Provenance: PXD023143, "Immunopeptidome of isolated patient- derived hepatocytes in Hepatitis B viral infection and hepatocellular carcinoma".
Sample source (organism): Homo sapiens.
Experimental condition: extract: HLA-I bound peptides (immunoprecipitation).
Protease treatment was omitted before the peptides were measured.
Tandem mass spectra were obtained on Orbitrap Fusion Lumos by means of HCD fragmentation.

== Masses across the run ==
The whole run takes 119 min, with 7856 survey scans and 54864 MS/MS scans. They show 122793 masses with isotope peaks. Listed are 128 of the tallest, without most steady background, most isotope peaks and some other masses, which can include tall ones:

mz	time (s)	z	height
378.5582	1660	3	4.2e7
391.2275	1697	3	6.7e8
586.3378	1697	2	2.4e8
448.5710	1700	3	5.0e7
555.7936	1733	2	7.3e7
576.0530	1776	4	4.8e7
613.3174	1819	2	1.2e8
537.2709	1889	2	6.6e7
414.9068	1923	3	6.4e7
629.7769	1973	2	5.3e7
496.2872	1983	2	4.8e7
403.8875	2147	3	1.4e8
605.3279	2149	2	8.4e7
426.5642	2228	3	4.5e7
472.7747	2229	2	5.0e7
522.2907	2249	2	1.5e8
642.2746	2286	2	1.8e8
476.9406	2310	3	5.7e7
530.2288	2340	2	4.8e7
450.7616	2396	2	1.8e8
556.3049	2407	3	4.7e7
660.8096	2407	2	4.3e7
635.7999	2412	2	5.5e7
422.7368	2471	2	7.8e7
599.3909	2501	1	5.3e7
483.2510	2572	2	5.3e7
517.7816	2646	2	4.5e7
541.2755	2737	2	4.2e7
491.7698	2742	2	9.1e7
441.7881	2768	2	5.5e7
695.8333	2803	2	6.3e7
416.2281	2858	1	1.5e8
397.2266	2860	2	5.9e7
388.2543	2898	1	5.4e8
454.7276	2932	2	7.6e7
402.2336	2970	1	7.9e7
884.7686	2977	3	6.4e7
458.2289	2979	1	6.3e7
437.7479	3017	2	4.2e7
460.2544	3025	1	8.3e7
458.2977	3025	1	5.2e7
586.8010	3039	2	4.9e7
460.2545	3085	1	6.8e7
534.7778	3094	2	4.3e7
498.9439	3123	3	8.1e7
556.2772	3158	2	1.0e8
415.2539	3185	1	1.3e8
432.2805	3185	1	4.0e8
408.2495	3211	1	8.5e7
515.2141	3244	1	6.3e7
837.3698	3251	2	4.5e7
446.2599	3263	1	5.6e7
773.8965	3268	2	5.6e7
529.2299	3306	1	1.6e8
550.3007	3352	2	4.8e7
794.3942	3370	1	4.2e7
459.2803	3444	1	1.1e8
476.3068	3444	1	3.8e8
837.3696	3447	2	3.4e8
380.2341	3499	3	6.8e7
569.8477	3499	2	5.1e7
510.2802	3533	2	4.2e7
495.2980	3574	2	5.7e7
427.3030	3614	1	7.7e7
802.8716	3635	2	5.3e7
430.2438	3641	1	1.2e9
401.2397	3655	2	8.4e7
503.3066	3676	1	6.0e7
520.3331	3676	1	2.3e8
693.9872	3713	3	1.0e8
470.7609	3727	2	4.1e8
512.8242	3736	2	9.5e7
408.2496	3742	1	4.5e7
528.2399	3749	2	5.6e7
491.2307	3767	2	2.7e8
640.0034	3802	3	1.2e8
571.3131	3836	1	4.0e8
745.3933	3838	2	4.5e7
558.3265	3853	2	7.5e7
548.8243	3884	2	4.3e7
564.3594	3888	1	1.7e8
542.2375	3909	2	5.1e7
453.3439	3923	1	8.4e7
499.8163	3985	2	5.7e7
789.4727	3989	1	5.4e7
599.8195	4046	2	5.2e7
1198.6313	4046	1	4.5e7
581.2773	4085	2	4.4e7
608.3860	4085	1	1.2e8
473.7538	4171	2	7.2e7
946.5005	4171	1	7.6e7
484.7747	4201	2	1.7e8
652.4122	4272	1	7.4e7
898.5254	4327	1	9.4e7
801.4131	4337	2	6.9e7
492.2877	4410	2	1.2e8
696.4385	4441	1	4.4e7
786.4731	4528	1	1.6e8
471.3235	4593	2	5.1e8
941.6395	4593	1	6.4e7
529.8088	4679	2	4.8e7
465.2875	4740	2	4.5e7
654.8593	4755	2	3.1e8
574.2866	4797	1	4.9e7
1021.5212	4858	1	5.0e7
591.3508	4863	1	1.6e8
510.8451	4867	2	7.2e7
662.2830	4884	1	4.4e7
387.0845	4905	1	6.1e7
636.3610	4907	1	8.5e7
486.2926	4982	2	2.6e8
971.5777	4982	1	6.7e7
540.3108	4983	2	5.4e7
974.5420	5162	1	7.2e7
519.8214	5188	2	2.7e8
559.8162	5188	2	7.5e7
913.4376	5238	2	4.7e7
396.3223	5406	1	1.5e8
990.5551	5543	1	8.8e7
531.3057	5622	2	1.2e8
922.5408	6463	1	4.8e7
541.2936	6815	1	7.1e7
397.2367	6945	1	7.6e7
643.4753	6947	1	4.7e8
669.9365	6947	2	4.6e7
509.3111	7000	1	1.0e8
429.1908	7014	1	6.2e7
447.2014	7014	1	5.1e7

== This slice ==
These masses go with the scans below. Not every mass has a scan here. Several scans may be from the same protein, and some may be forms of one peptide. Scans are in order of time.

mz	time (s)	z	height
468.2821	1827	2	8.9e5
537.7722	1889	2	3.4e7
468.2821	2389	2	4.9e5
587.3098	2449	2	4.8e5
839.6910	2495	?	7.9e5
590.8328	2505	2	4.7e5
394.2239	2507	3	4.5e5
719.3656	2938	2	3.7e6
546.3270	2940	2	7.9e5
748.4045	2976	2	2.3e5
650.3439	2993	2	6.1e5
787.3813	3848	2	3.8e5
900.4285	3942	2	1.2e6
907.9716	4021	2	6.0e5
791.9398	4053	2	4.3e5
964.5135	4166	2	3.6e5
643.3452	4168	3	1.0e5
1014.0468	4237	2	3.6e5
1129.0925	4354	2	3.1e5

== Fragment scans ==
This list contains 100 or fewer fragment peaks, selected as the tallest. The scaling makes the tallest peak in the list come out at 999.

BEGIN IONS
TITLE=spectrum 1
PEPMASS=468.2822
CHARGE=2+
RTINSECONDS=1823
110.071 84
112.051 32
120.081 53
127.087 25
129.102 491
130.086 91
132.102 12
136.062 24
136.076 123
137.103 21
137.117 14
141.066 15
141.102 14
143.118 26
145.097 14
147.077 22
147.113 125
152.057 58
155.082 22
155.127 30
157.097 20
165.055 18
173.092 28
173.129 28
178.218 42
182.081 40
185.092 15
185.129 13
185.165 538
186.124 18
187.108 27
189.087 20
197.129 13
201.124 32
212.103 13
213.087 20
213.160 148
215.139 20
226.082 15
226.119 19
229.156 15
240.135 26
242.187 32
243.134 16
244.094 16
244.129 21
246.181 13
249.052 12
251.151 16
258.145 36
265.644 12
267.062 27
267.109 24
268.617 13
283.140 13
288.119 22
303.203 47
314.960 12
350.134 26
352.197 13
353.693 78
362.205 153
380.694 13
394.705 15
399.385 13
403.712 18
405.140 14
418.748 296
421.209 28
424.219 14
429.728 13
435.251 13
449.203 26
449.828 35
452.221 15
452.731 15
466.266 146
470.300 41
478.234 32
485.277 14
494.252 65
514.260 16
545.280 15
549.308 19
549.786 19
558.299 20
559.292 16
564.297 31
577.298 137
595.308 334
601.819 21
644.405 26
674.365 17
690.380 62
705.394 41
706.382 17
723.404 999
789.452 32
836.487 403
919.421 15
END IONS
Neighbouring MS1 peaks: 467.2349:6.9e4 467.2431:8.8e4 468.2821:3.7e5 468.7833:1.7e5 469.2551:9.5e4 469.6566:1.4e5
Interpretation: VLKEYGVK
Confidence in the match: very high, 99%
Protein: Carbamoyl-phosphate synthase [ammonia], mitochondrial (CPS1, P31327)
Explained peaks:
* 147.113 = y1
* 246.181 = y2
* 303.203 = y3
* 466.266 = y4
* 595.308 = y5
* 723.404 = y6
* 362.205 = y6²⁺
* 836.487 = y7
* 418.748 = y7²⁺
* 213.160 = b2
* 470.300 = b4
* 690.380 = b6
* 789.452 = b7
* 129.102 = y1-H2O
* 130.086 = y1-NH3
* 229.156 = y2-NH3
* 577.298 = y5-H2O
* 705.394 = y6-H2O
* 706.382 = y6-NH3
* 353.693 = y6-NH3²⁺
* 185.165 = a2
* 157.097 = GV internal
* 240.135 = KE-H2O internal
* 242.187 = LK internal
* 258.145 = KE internal
* 350.134 = EYG internal
* 421.209 = KEY internal
* 449.203 = EYGV internal
* 136.076 = immonium Y

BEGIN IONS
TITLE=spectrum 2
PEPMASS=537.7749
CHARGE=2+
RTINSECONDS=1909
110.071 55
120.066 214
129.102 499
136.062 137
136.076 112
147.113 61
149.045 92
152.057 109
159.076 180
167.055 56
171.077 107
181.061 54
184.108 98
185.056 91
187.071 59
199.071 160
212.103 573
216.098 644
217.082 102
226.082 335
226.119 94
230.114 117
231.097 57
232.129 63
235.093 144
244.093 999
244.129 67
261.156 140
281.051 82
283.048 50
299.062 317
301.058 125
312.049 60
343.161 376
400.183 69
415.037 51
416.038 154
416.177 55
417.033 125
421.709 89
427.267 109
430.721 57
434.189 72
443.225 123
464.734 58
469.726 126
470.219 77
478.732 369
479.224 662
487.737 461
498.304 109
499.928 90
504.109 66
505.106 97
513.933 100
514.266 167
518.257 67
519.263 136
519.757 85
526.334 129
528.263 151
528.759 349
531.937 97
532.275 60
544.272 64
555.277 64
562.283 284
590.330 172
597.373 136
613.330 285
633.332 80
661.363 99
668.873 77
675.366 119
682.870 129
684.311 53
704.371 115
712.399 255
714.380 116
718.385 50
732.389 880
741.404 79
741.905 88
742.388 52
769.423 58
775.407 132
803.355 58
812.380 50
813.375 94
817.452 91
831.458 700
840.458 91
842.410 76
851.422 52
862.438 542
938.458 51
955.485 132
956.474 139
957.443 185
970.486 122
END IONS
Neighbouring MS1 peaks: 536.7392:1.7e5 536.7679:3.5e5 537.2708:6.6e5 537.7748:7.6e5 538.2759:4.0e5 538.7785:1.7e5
Interpretation: NEVGLKQADT
Confidence in the match: very high, 99%
Protein: Carbamoyl-phosphate synthase [ammonia], mitochondrial (CPS1, P31327)
Explained peaks:
* 120.066 = y1
* 235.093 = y2
* 434.189 = y4
* 562.283 = y5
* 675.366 = y6
* 732.389 = y7
* 831.458 = y8
* 244.093 = b2
* 343.161 = b3
* 400.183 = b4
* 769.423 = b7
* 840.458 = b8
* 955.485 = b9
* 217.082 = y2-H2O
* 416.177 = y4-H2O
* 544.272 = y5-H2O
* 714.380 = y7-H2O
* 226.082 = b2-H2O
* 938.458 = b9-NH3
* 216.098 = a2
* 427.267 = GLKQ internal
* 443.225 = KQAD internal

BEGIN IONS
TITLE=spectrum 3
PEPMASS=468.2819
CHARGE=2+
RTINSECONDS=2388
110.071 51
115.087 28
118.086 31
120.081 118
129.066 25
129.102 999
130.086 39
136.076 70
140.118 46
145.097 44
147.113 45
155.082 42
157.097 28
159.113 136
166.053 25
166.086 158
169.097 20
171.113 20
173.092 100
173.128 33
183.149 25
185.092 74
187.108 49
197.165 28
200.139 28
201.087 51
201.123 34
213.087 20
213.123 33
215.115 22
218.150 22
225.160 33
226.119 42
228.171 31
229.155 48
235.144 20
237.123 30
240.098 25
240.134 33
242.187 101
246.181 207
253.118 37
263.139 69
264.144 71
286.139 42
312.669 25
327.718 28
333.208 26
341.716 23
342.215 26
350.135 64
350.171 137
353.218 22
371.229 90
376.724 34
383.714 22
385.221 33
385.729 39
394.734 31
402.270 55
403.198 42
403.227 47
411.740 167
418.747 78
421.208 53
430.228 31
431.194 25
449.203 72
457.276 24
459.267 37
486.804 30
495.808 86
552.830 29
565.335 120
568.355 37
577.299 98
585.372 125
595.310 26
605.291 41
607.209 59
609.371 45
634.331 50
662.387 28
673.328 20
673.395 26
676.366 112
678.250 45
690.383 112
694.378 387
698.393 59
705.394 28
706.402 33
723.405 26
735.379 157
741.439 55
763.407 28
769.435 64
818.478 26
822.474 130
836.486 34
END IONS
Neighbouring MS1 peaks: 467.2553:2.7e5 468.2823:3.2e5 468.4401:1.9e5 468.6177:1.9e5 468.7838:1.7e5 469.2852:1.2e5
Interpretation: LKEYGVKV
Confidence in the match: very high, 99%
Protein: Carbamoyl-phosphate synthase [ammonia], mitochondrial (CPS1, P31327)
Explained peaks:
* 118.086 = y1
* 246.181 = y2
* 402.270 = y4
* 565.335 = y5
* 694.378 = y6
* 822.474 = y7
* 411.740 = y7²⁺
* 242.187 = b2
* 371.229 = b3
* 690.383 = b6
* 818.478 = b7
* 228.171 = y2-H2O
* 229.155 = y2-NH3
* 676.366 = y6-H2O
* 403.227 = y7-NH3²⁺
* 225.160 = b2-NH3
* 353.218 = b3-H2O
* 662.387 = a6
* 350.135 = EYG internal
* 403.198 = KEY-H2O internal
* 421.208 = KEY internal
* 449.203 = EYGV internal
* 136.076 = immonium Y

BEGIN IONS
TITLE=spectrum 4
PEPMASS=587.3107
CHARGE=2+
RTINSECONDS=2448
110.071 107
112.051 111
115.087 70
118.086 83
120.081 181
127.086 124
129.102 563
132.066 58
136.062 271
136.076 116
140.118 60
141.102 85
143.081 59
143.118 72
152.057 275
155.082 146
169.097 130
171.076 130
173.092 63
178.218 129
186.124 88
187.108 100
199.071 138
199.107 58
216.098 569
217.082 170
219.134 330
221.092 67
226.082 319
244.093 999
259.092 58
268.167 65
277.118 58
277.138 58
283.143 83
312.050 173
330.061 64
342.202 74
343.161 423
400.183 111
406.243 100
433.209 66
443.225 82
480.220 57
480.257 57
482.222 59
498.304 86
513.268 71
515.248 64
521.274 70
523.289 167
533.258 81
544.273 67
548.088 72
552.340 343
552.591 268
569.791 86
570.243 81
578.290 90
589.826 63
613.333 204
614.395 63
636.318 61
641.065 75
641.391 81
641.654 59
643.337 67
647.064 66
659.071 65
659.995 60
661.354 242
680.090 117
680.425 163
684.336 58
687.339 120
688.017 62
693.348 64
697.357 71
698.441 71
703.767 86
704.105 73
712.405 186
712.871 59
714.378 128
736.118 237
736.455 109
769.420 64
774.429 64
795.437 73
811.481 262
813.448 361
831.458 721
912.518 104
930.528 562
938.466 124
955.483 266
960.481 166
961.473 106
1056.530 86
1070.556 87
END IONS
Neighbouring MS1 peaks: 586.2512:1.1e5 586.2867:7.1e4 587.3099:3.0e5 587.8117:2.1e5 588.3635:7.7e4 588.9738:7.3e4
Compared with scan 2, this peptide measures about 99.07 Da heavier. The peaks in common include scan 2's b2, b3, b4, b7 and b9. Shifted by that mass: scan 2's y1 to 219.134 (y2 here), y4 to 533.258 (y5 here), y5 to 661.354 (y6 here), y6 to 774.429 (y7 here), y7 to 831.458 (y8 here).
Interpretation: NEVGLKQADTV
Confidence in the match: very high, 99%
Protein: Carbamoyl-phosphate synthase [ammonia], mitochondrial (CPS1, P31327)
Explained peaks:
* 118.086 = y1
* 219.134 = y2
* 533.258 = y5
* 661.354 = y6
* 774.429 = y7
* 831.458 = y8
* 930.528 = y9
* 244.093 = b2
* 343.161 = b3
* 400.183 = b4
* 513.268 = b5
* 769.420 = b7
* 955.483 = b9
* 1056.530 = b10
* 515.248 = y5-H2O
* 643.337 = y6-H2O
* 813.448 = y8-H2O
* 912.518 = y9-H2O
* 226.082 = b2-H2O
* 938.466 = b9-NH3
* 216.098 = a2
* 443.225 = KQAD internal

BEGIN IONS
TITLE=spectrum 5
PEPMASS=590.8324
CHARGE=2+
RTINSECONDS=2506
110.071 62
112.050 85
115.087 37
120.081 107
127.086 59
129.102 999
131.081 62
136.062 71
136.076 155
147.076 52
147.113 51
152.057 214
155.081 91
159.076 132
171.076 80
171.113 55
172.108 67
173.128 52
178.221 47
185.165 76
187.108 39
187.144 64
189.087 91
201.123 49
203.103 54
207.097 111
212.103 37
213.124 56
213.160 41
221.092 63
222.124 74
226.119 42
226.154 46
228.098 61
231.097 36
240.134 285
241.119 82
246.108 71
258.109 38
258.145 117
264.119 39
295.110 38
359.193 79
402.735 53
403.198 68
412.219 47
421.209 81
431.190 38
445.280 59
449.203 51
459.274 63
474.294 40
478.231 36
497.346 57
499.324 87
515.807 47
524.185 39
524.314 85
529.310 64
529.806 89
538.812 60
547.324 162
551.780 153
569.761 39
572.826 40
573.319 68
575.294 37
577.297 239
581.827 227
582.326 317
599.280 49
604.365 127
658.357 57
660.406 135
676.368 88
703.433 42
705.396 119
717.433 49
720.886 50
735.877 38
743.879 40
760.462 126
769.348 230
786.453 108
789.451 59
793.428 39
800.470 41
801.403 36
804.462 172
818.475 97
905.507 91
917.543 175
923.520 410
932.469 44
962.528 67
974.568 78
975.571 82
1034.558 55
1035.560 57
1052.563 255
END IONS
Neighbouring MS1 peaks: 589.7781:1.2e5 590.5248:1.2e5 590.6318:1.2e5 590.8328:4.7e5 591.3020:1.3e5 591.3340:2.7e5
Interpretation: KEYGVKVLGTS
Confidence in the match: very high, 99%
Protein: Carbamoyl-phosphate synthase [ammonia], mitochondrial (CPS1, P31327)
Explained peaks:
* 207.097 = y2
* 264.119 = y3
* 604.365 = y6
* 703.433 = y7
* 760.462 = y8
* 923.520 = y9
* 1052.563 = y10
* 258.145 = b2
* 421.209 = b3
* 478.231 = b4
* 577.297 = b5
* 705.396 = b6
* 804.462 = b7
* 402.735 = b7²⁺
* 917.543 = b8
* 459.274 = b8²⁺
* 974.568 = b9
* 189.087 = y2-H2O
* 246.108 = y3-H2O
* 359.193 = y4-H2O
* 905.507 = y9-H2O
* 1034.558 = y10-H2O
* 240.134 = b2-H2O
* 241.119 = b2-NH3
* 403.198 = b3-H2O
* 786.453 = b7-H2O
* 529.310 = b10-H2O²⁺
* 581.827 = precursor-H2O²⁺
* 582.326 = precursor-NH3²⁺
* 131.081 = GT-CO internal
* 159.076 = GT internal
* 171.113 = LG internal
* 185.165 = VL-CO internal
* 213.160 = VL internal
* 221.092 = YG internal
* 449.203 = EYGV internal
* 136.076 = immonium Y
* 975.571 = b9 iso1
* 1035.560 = y10-H2O iso1

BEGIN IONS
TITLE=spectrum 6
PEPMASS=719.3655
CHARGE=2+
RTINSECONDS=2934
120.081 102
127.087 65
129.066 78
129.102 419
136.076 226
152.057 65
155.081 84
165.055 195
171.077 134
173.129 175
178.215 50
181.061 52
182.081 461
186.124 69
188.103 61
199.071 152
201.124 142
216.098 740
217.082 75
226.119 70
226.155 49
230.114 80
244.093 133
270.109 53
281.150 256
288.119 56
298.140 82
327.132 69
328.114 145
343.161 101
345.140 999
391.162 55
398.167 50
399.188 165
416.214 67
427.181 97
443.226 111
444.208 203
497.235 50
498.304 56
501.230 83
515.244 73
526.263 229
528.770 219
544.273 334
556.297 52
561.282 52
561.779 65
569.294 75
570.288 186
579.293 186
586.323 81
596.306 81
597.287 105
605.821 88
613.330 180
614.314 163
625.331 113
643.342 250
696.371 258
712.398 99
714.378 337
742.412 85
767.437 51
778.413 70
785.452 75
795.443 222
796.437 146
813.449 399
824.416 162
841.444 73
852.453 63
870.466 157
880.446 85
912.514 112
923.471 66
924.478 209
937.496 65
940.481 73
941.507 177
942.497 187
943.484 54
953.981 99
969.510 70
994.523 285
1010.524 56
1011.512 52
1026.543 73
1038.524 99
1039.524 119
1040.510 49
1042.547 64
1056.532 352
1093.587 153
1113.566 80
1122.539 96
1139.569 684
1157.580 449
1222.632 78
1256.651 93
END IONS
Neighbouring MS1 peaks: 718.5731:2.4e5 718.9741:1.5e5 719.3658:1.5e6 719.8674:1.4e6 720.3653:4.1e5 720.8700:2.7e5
Interpretation: TNEVGLKQADTVY
Confidence in the match: very high, 99%
Protein: Carbamoyl-phosphate synthase [ammonia], mitochondrial (CPS1, P31327)
Explained peaks:
* 182.081 = y1
* 281.150 = y2
* 824.416 = y7
* 937.496 = y8
* 994.523 = y9
* 1093.587 = y10
* 1222.632 = y11
* 216.098 = b2
* 345.140 = b3
* 444.208 = b4
* 501.230 = b5
* 614.314 = b6
* 742.412 = b7
* 870.466 = b8
* 941.507 = b9
* 1056.532 = b10
* 528.770 = b10²⁺
* 1157.580 = b11
* 579.293 = b11²⁺
* 1256.651 = b12
* 199.071 = b2-NH3
* 327.132 = b3-H2O
* 328.114 = b3-NH3
* 427.181 = b4-NH3
* 596.306 = b6-H2O
* 597.287 = b6-NH3
* 852.453 = b8-H2O
* 924.478 = b9-NH3
* 1038.524 = b10-H2O
* 1139.569 = b11-H2O
* 570.288 = b11-H2O²⁺
* 188.103 = a2
* 416.214 = a4
* 586.323 = a6
* 173.129 = TV-CO internal
* 201.124 = TV internal
* 217.082 = DT internal
* 244.093 = NE internal
* 270.109 = ADT-H2O internal
* 288.119 = ADT internal
* 343.161 = NEV internal
* 443.226 = KQAD internal
* 136.076 = immonium Y
* 1039.524 = b10-H2O iso1

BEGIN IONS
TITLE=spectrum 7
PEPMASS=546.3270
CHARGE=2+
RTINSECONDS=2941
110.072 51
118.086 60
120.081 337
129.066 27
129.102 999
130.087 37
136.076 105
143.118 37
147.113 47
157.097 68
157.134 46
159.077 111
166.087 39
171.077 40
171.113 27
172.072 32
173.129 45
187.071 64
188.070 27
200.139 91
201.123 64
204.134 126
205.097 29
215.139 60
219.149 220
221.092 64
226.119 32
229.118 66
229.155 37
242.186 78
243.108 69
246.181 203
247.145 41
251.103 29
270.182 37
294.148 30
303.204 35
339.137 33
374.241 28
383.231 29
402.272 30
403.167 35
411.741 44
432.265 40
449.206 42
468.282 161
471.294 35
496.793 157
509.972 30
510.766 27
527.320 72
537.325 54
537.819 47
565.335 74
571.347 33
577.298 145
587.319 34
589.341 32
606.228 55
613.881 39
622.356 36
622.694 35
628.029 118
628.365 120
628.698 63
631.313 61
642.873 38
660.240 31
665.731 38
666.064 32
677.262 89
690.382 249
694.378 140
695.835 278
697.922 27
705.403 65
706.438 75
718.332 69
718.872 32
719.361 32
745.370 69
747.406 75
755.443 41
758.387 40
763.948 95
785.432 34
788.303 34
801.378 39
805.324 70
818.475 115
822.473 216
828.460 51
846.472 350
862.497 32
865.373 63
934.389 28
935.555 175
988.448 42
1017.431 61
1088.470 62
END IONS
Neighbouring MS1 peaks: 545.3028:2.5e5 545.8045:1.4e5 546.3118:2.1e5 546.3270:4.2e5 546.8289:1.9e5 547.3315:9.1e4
Compared with scan 3, the neutral mass is about 156.09 Da heavier. Shared peaks include that scan's y1, y2, y4, y5, y6, y7 and y7²⁺. Shifted by that mass: that scan's b3 to 527.320 (b5 here), b6 to 846.472 (b8 here).
Interpretation: GVLKEYGVKV
Confidence in the match: very high, 99%
Protein: Carbamoyl-phosphate synthase [ammonia], mitochondrial (CPS1, P31327)
Explained peaks:
* 118.086 = y1
* 246.181 = y2
* 402.272 = y4
* 565.335 = y5
* 694.378 = y6
* 822.473 = y7
* 411.741 = y7²⁺
* 935.555 = y8
* 468.282 = y8²⁺
* 157.097 = b2
* 270.182 = b3
* 527.320 = b5
* 690.382 = b6
* 747.406 = b7
* 846.472 = b8
* 229.155 = y2-NH3
* 828.460 = b8-H2O
* 129.102 = a2
* 242.186 = a3
* 818.475 = a8
* 537.325 = precursor-H2O²⁺
* 537.819 = precursor-NH3²⁺
* 221.092 = YG internal
* 449.206 = EYGV internal
* 136.076 = immonium Y

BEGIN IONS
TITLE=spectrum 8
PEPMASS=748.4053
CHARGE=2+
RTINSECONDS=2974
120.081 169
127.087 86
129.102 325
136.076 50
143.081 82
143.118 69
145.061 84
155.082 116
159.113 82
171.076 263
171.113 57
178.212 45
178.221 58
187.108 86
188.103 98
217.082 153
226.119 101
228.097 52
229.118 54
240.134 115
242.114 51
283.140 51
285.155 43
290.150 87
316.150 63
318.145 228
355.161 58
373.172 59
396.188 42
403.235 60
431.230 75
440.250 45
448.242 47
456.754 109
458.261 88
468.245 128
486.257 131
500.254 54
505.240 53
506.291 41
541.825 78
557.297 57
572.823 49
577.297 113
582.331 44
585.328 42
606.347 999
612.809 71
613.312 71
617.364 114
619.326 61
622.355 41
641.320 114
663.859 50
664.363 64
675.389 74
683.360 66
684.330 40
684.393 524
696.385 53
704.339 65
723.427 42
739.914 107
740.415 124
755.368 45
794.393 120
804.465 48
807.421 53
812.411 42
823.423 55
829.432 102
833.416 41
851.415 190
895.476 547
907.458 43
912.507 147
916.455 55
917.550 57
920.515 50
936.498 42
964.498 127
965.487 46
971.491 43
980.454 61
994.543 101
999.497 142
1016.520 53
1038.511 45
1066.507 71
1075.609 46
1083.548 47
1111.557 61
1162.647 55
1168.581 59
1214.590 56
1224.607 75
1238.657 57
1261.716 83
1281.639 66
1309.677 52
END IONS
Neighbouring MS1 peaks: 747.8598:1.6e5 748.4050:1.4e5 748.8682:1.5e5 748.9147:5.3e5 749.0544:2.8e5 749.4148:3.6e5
Compared with scan 5, the neutral mass is about 315.15 Da heavier. Recurring here: that scan's b5, b7 and b8. Shifted by that mass: that scan's y9 to 1238.657 (y12 here).
Interpretation: KEYGVKVLGTSVES
Confidence in the match: high, 90%
Protein: Carbamoyl-phosphate synthase [ammonia], mitochondrial (CPS1, P31327)
Explained peaks:
* 1238.657 = y12
* 577.297 = b5
* 804.465 = b7
* 917.550 = b8
* 1075.609 = b10
* 1162.647 = b11
* 1261.716 = b12
* 217.082 = y2-H2O
* 316.150 = y3-H2O
* 240.134 = b2-H2O
* 572.823 = b11-H2O²⁺
* 622.355 = b12-H2O²⁺
* 136.076 = immonium Y

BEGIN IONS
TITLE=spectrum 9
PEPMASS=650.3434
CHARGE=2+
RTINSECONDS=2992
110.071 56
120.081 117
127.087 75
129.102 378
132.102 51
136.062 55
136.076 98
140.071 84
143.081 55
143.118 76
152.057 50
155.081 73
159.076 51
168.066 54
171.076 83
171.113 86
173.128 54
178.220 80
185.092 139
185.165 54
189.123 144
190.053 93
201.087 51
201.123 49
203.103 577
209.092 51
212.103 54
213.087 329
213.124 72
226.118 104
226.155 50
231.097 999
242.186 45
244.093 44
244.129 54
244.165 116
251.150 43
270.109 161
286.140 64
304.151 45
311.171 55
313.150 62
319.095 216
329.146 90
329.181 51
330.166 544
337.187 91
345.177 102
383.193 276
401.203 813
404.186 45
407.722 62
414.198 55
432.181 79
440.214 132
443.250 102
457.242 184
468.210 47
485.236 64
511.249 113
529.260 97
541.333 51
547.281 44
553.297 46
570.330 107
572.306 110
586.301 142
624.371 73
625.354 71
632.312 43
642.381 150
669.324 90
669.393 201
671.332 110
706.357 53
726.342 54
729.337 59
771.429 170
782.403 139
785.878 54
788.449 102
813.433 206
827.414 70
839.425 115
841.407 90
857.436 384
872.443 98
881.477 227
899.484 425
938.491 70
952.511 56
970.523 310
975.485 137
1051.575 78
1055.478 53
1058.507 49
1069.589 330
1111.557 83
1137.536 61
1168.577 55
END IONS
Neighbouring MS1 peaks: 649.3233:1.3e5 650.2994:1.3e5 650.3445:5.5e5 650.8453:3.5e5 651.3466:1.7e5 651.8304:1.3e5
Interpretation: TEVIKAEQPDGL
Confidence in the match: very high, 99%
Protein: Carbamoyl-phosphate synthase [ammonia], mitochondrial (CPS1, P31327)
Explained peaks:
* 132.102 = y1
* 189.123 = y2
* 304.151 = y3
* 401.203 = y4
* 529.260 = y5
* 729.337 = y7
* 857.436 = y8
* 970.523 = y9
* 1069.589 = y10
* 231.097 = b2
* 330.166 = b3
* 443.250 = b4
* 642.381 = b6
* 771.429 = b7
* 899.484 = b8
* 1111.557 = b10
* 1168.577 = b11
* 171.113 = y2-H2O
* 286.140 = y3-H2O
* 383.193 = y4-H2O
* 511.249 = y5-H2O
* 839.425 = y8-H2O
* 952.511 = y9-H2O
* 1051.575 = y10-H2O
* 213.087 = b2-H2O
* 624.371 = b6-H2O
* 625.354 = b6-NH3
* 881.477 = b8-H2O
* 547.281 = b10-H2O²⁺
* 203.103 = a2
* 201.087 = AE internal
* 226.118 = QP internal
* 242.186 = IK internal
* 270.109 = PDG internal
* 311.171 = KAE-H2O internal
* 329.146 = AEQ internal
* 329.181 = KAE internal
* 457.242 = KAEQ internal

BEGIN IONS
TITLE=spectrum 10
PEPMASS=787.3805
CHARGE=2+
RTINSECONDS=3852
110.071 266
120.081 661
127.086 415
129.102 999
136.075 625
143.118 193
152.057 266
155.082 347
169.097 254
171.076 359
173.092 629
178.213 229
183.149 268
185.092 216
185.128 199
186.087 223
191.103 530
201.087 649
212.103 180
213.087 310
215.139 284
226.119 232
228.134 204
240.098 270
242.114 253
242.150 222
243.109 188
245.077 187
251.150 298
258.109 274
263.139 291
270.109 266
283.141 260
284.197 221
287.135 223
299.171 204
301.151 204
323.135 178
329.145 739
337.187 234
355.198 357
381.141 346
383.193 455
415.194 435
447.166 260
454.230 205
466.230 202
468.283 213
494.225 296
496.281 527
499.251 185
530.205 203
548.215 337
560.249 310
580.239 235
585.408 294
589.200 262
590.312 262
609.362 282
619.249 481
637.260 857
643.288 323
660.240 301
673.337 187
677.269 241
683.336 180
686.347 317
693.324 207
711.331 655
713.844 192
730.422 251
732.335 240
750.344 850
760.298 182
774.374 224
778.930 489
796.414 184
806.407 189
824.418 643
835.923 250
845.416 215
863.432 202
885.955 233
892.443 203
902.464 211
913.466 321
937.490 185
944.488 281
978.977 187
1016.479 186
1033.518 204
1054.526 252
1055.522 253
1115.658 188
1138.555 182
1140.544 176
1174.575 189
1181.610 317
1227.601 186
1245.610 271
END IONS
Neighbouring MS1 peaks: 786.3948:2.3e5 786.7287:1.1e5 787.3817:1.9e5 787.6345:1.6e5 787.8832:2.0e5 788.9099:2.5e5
Interpretation: AEQPDGLILGM[Oxidation]GGQTA
Confidence in the match: very high, 99%
Protein: Carbamoyl-phosphate synthase [ammonia], mitochondrial (CPS1, P31327)
Explained peaks:
* 191.103 = y2
* 580.239 = y6
* 637.260 = y7
* 750.344 = y8
* 863.432 = y9
* 1245.610 = y13
* 201.087 = b2
* 329.145 = b3
* 711.331 = b7
* 824.418 = b8
* 937.490 = b9
* 415.194 = y5-H2O
* 619.249 = y7-H2O
* 686.347 = y8-CH4SO
* 732.335 = y8-H2O
* 845.416 = y9-H2O
* 1181.610 = y13-CH4SO
* 1227.601 = y13-H2O
* 693.324 = b7-H2O
* 806.407 = b8-H2O
* 173.092 = a2
* 301.151 = a3
* 683.336 = a7
* 796.414 = a8
* 243.109 = GGQ internal
* 270.109 = PDG internal
* 284.197 = GLI internal
* 287.135 = GQT internal
* 383.193 = PDGL internal
* 609.362 = PDGLIL internal

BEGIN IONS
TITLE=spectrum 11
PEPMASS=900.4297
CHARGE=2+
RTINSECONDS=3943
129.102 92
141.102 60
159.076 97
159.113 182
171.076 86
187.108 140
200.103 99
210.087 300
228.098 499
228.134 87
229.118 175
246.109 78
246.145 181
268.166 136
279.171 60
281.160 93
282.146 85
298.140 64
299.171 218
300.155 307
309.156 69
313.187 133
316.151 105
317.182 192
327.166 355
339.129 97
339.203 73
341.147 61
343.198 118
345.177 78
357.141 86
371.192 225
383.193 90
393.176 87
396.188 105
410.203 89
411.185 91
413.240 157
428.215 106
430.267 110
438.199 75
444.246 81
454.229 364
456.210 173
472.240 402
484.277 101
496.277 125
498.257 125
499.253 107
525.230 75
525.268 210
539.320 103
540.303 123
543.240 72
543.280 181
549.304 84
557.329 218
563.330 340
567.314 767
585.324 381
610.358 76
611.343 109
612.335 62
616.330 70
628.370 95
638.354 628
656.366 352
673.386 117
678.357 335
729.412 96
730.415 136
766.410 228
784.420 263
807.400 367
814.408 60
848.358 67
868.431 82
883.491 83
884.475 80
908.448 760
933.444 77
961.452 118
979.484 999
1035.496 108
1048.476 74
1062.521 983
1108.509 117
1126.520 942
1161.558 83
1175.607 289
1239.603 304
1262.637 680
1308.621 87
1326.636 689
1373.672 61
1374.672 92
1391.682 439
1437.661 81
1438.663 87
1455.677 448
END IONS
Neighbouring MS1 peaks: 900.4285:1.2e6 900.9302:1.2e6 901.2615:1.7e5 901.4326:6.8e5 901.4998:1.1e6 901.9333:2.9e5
Interpretation: GTSVESIM[Oxidation]ATEDRQLF
Confidence in the match: very high, 99%
Protein: Carbamoyl-phosphate synthase [ammonia], mitochondrial (CPS1, P31327)
Explained peaks:
* 279.171 = y2
* 563.330 = y4
* 678.357 = y5
* 807.400 = y6
* 908.448 = y7
* 979.484 = y8
* 1126.520 = y9
* 1239.603 = y10
* 1326.636 = y11
* 1455.677 = y12
* 159.076 = b2
* 246.109 = b3
* 345.177 = b4
* 1062.521 = y9-CH4SO
* 1108.509 = y9-H2O
* 1175.607 = y10-CH4SO
* 1262.637 = y11-CH4SO
* 1308.621 = y11-H2O
* 1391.682 = y12-CH4SO
* 1437.661 = y12-H2O
* 1438.663 = y12-NH3
* 228.098 = b3-H2O
* 327.166 = b4-H2O
* 456.210 = b5-H2O
* 543.240 = b6-H2O
* 317.182 = a4
* 868.431 = precursor-CH4SO²⁺
* 298.140 = SVE-H2O internal
* 316.151 = SVE internal

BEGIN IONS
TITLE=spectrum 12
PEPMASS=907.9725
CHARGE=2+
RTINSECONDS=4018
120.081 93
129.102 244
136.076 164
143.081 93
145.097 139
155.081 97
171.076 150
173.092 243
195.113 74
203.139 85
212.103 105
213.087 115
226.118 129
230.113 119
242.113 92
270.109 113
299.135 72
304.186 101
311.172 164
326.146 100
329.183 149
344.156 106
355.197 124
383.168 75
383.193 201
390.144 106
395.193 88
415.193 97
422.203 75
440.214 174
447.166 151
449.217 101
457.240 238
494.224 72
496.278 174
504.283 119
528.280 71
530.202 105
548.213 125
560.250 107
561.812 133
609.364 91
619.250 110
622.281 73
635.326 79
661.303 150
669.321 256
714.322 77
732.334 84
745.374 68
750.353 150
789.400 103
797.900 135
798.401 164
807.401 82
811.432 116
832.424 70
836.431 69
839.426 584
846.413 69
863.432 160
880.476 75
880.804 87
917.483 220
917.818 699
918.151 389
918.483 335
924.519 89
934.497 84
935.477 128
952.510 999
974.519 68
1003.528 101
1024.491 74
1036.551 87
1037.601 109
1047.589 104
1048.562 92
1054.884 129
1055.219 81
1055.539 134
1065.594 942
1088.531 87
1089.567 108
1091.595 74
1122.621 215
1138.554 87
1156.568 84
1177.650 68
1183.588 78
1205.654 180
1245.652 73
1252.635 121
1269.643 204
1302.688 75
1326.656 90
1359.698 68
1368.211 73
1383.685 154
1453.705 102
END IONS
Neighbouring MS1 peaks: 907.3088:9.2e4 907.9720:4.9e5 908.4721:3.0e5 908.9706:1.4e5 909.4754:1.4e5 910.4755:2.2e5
Interpretation: KAEQPDGLILGM[Oxidation]GGQTAL
Confidence in the match: very high, 99%
Protein: Carbamoyl-phosphate synthase [ammonia], mitochondrial (CPS1, P31327)
Explained peaks:
* 203.139 = y2
* 304.186 = y3
* 750.353 = y8
* 863.432 = y9
* 329.183 = b3
* 457.240 = b4
* 669.321 = b6
* 839.426 = b8
* 952.510 = b9
* 1065.594 = b10
* 1122.621 = b11
* 561.812 = b11²⁺
* 1269.643 = b12
* 635.326 = b12²⁺
* 1326.656 = b13
* 1383.685 = b14
* 528.280 = y6-H2O
* 732.334 = y8-H2O
* 846.413 = y9-NH3
* 311.172 = b3-H2O
* 440.214 = b4-NH3
* 934.497 = b9-H2O
* 935.477 = b9-NH3
* 1047.589 = b10-H2O
* 1048.562 = b10-NH3
* 1205.654 = b12-CH4SO
* 1252.635 = b12-NH3
* 797.900 = b16-H2O²⁺
* 798.401 = b16-NH3²⁺
* 811.432 = a8
* 924.519 = a9
* 1037.601 = a10
* 145.097 = TA-CO internal
* 155.081 = TA-H2O internal
* 173.092 = TA internal
* 212.103 = QT-H2O internal
* 213.087 = PD internal
* 226.118 = QP internal
* 230.113 = QT internal
* 270.109 = PDG internal
* 344.156 = GGQT internal
* 383.193 = PDGL internal
* 390.144 = M[Oxidation]GGQ internal
* 496.278 = PDGLI internal
* 609.364 = PDGLIL internal

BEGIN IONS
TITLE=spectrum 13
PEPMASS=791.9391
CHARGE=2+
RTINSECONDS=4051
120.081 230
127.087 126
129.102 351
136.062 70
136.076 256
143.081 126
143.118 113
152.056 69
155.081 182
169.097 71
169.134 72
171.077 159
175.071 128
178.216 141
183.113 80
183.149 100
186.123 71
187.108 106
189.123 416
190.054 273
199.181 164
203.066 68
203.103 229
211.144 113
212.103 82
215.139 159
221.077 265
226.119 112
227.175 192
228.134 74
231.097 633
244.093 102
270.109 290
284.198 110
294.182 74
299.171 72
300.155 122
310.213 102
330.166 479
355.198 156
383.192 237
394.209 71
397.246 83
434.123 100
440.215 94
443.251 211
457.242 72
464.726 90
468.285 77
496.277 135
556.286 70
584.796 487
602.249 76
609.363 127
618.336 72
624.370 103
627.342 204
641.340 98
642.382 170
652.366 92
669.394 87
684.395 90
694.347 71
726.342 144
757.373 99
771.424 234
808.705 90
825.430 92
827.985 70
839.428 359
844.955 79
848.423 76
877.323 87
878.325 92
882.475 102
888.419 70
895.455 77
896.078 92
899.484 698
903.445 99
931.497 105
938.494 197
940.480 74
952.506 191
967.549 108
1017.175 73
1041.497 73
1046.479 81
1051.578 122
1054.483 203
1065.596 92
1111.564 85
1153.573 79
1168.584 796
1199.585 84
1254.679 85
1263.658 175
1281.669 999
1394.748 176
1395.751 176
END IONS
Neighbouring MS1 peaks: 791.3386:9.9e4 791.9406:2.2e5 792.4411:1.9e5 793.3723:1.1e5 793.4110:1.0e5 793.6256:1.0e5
Relative to scan 9, this peptide measures about 283.19 Da heavier. Recurring here: scan 9's b2, b3, b4, b6, b7, b8, b10 and b11. Shifted by that mass: scan 9's y4 to 684.395 (y7 here).
Interpretation: TEVIKAEQPDGLILG
Confidence in the match: very high, 99%
Protein: Carbamoyl-phosphate synthase [ammonia], mitochondrial (CPS1, P31327)
Explained peaks:
* 189.123 = y2
* 684.395 = y7
* 231.097 = b2
* 330.166 = b3
* 443.251 = b4
* 642.382 = b6
* 771.424 = b7
* 899.484 = b8
* 1111.564 = b10
* 556.286 = b10²⁺
* 1168.584 = b11
* 584.796 = b11²⁺
* 1281.669 = b12
* 641.340 = b12²⁺
* 1394.748 = b13
* 284.198 = y3-H2O
* 624.370 = b6-H2O
* 1263.658 = b12-H2O
* 203.103 = a2
* 270.109 = PDG internal
* 383.192 = PDGL internal
* 457.242 = KAEQ internal
* 496.277 = PDGLI internal
* 609.363 = PDGLIL internal
* 1395.751 = b13 iso1

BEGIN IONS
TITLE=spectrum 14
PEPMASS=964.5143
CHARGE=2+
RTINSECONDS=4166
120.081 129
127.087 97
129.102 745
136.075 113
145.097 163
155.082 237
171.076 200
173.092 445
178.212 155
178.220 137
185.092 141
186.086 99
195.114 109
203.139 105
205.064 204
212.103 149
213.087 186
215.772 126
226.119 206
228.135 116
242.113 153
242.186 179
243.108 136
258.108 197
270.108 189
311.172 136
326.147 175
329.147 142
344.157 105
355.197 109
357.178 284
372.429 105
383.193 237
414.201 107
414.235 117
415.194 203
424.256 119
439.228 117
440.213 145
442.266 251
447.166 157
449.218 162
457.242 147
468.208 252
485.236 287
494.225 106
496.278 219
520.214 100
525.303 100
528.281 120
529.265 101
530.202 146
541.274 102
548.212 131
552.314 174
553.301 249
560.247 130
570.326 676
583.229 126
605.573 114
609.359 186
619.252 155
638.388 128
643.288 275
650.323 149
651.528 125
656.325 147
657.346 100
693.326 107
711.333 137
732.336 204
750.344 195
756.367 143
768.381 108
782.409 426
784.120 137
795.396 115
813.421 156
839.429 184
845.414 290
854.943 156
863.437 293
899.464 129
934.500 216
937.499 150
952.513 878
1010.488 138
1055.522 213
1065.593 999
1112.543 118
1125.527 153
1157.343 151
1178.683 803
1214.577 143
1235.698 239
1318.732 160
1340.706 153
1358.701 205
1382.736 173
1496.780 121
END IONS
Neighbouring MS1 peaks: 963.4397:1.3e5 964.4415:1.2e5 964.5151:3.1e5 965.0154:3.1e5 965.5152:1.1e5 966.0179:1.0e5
Against scan 12, the neutral mass is about 113.08 Da heavier. Recurring here: scan 12's y2, y8 and y9. Shifted by that mass: that scan's b3 to 442.266 (b4 here), b4 to 570.326 (b5 here), b6 to 782.409 (b7 here), b8 to 952.513 (b9 here), b9 to 1065.593 (b10 here).
Interpretation: IKAEQPDGLILGM[Oxidation]GGQTAL
Confidence in the match: very high, 99%
Protein: Carbamoyl-phosphate synthase [ammonia], mitochondrial (CPS1, P31327)
Explained peaks:
* 203.139 = y2
* 693.326 = y7
* 750.344 = y8
* 863.437 = y9
* 1358.701 = y14
* 242.186 = b2
* 442.266 = b4
* 570.326 = b5
* 782.409 = b7
* 839.429 = b8
* 952.513 = b9
* 1065.593 = b10
* 1178.683 = b11
* 1235.698 = b12
* 1382.736 = b13
* 1496.780 = b15
* 414.235 = y4-H2O
* 528.281 = y6-H2O
* 529.265 = y6-NH3
* 732.336 = y8-H2O
* 845.414 = y9-H2O
* 1340.706 = y14-H2O
* 899.464 = y18-NH3²⁺
* 424.256 = b4-H2O
* 552.314 = b5-H2O
* 553.301 = b5-NH3
* 934.500 = b9-H2O
* 609.359 = b12-H2O²⁺
* 1318.732 = b13-CH4SO
* 854.943 = b17-NH3²⁺
* 145.097 = TA-CO internal
* 155.082 = TA-H2O internal
* 173.092 = TA internal
* 185.092 = PD-CO internal
* 186.086 = GQ internal
* 205.064 = GM[Oxidation] internal
* 213.087 = PD internal
* 226.119 = QP internal
* 243.108 = GGQ internal
* 258.108 = EQ internal
* 270.108 = PDG internal
* 329.147 = AEQ internal
* 344.157 = GGQT internal
* 383.193 = PDGL internal
* 457.242 = KAEQ internal
* 496.278 = PDGLI internal

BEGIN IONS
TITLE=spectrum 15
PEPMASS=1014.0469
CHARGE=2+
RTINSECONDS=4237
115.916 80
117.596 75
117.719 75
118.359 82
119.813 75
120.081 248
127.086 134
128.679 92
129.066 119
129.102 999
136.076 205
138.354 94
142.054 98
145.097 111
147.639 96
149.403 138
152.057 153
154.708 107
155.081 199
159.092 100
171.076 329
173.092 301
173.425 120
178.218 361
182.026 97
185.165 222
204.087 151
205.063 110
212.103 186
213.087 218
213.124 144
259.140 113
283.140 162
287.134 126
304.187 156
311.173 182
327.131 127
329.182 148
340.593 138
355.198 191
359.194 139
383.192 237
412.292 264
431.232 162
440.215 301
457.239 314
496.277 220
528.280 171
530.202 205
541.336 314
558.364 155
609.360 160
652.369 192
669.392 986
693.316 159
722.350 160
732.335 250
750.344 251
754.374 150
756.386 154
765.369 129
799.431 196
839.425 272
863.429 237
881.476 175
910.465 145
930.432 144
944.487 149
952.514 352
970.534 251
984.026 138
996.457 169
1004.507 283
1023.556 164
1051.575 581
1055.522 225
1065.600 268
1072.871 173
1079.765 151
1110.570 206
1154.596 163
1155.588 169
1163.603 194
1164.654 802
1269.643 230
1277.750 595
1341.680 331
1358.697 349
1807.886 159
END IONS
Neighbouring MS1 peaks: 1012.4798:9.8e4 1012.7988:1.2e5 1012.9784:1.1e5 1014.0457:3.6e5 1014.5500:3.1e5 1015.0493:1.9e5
Compared with scan 14, the neutral mass is about 99.07 Da heavier. Recurring here: that scan's y7, y8, y9 and y14. Shifted by that mass: that scan's b4 to 541.336 (b5 here), b5 to 669.392 (b6 here), b7 to 881.476 (b8 here), b9 to 1051.575 (b10 here), b10 to 1164.654 (b11 here).
Interpretation: VIKAEQPDGLILGM[Oxidation]GGQTAL
Confidence in the match: high, 90%
Protein: Carbamoyl-phosphate synthase [ammonia], mitochondrial (CPS1, P31327)
Explained peaks:
* 304.187 = y3
* 693.316 = y7
* 750.344 = y8
* 863.429 = y9
* 1358.697 = y14
* 412.292 = b4
* 541.336 = b5
* 669.392 = b6
* 881.476 = b8
* 1051.575 = b10
* 1164.654 = b11
* 1277.750 = b12
* 528.280 = y6-H2O
* 732.335 = y8-H2O
* 799.431 = y9-CH4SO
* 1341.680 = y14-NH3
* 652.369 = b6-NH3
* 185.165 = a2
* 287.134 = GQT internal
* 311.173 = KAE-H2O internal
* 329.182 = KAE internal
* 383.192 = PDGL internal
* 431.232 = ILGM[Oxidation] internal
* 457.239 = KAEQ internal
* 496.277 = PDGLI internal
* 609.360 = PDGLIL internal

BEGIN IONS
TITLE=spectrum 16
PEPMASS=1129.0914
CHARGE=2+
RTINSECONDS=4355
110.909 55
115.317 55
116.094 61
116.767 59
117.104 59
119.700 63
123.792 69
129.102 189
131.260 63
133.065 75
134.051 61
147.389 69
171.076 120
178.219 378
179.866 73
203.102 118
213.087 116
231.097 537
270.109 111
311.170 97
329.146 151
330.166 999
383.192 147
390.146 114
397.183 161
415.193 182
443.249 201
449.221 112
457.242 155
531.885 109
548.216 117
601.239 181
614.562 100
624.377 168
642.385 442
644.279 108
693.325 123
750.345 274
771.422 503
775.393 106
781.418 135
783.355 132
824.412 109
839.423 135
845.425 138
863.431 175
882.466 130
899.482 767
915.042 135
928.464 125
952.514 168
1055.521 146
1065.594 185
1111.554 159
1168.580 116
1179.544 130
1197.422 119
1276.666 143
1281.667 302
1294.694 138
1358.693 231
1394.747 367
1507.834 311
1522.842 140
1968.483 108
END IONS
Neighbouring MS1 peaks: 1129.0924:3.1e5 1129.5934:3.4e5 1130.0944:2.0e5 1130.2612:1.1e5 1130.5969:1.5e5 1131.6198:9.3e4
Against scan 15, this peptide measures about 230.09 Da heavier. Shared peaks include that scan's y7, y8, y9 and y14. Moved by the same mass: scan 15's b4 to 642.385 (b6 here), b5 to 771.422 (b7 here), b6 to 899.482 (b8 here), b8 to 1111.554 (b10 here), b10 to 1281.667 (b12 here).
Interpretation: TEVIKAEQPDGLILGM[Oxidation]GGQTAL
Confidence in the match: very high, 99%
Protein: Carbamoyl-phosphate synthase [ammonia], mitochondrial (CPS1, P31327)
Explained peaks:
* 693.325 = y7
* 750.345 = y8
* 863.431 = y9
* 1358.693 = y14
* 231.097 = b2
* 330.166 = b3
* 443.249 = b4
* 642.385 = b6
* 771.422 = b7
* 899.482 = b8
* 1111.554 = b10
* 1168.580 = b11
* 1281.667 = b12
* 1394.747 = b13
* 1507.834 = b14
* 845.425 = y9-H2O
* 1294.694 = y14-CH4SO
* 213.087 = b2-H2O
* 624.377 = b6-H2O
* 882.466 = b8-NH3
* 203.102 = a2
* 270.109 = PDG internal
* 329.146 = AEQ internal
* 383.192 = PDGL internal
* 390.146 = M[Oxidation]GGQ internal
* 457.242 = KAEQ internal

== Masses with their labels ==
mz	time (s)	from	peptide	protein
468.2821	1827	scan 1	VLKEYGVK	CPS1
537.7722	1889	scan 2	NEVGLKQADT	CPS1
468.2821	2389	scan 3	LKEYGVKV	CPS1
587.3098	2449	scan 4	NEVGLKQADTV	CPS1
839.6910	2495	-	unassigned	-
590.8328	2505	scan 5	KEYGVKVLGTS	CPS1
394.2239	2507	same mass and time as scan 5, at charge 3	KEYGVKVLGTS	CPS1
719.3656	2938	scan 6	TNEVGLKQADTVY	CPS1
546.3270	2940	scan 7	GVLKEYGVKV	CPS1
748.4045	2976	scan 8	KEYGVKVLGTSVES	CPS1
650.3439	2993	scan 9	TEVIKAEQPDGL	CPS1
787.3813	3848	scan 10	AEQPDGLILGM[Oxidation]GGQTA	CPS1
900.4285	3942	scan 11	GTSVESIM[Oxidation]ATEDRQLF	CPS1
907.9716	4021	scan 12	KAEQPDGLILGM[Oxidation]GGQTAL	CPS1
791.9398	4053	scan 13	TEVIKAEQPDGLILG	CPS1
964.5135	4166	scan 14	IKAEQPDGLILGM[Oxidation]GGQTAL	CPS1
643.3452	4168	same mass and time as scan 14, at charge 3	IKAEQPDGLILGM[Oxidation]GGQTAL	CPS1
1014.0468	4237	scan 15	VIKAEQPDGLILGM[Oxidation]GGQTAL	CPS1
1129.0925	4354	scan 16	TEVIKAEQPDGLILGM[Oxidation]GGQTAL	CPS1

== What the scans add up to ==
- Scans 1, 2, 3, 4, 5, 6, 7, 8, 9, 10, 11, 12, 13, 14, 15 and 16: 16 peptides of Carbamoyl-phosphate synthase [ammonia], mitochondrial (CPS1, P31327). These scans cover residues 471-483, 493-514 and 524-550 of its 1500 residues.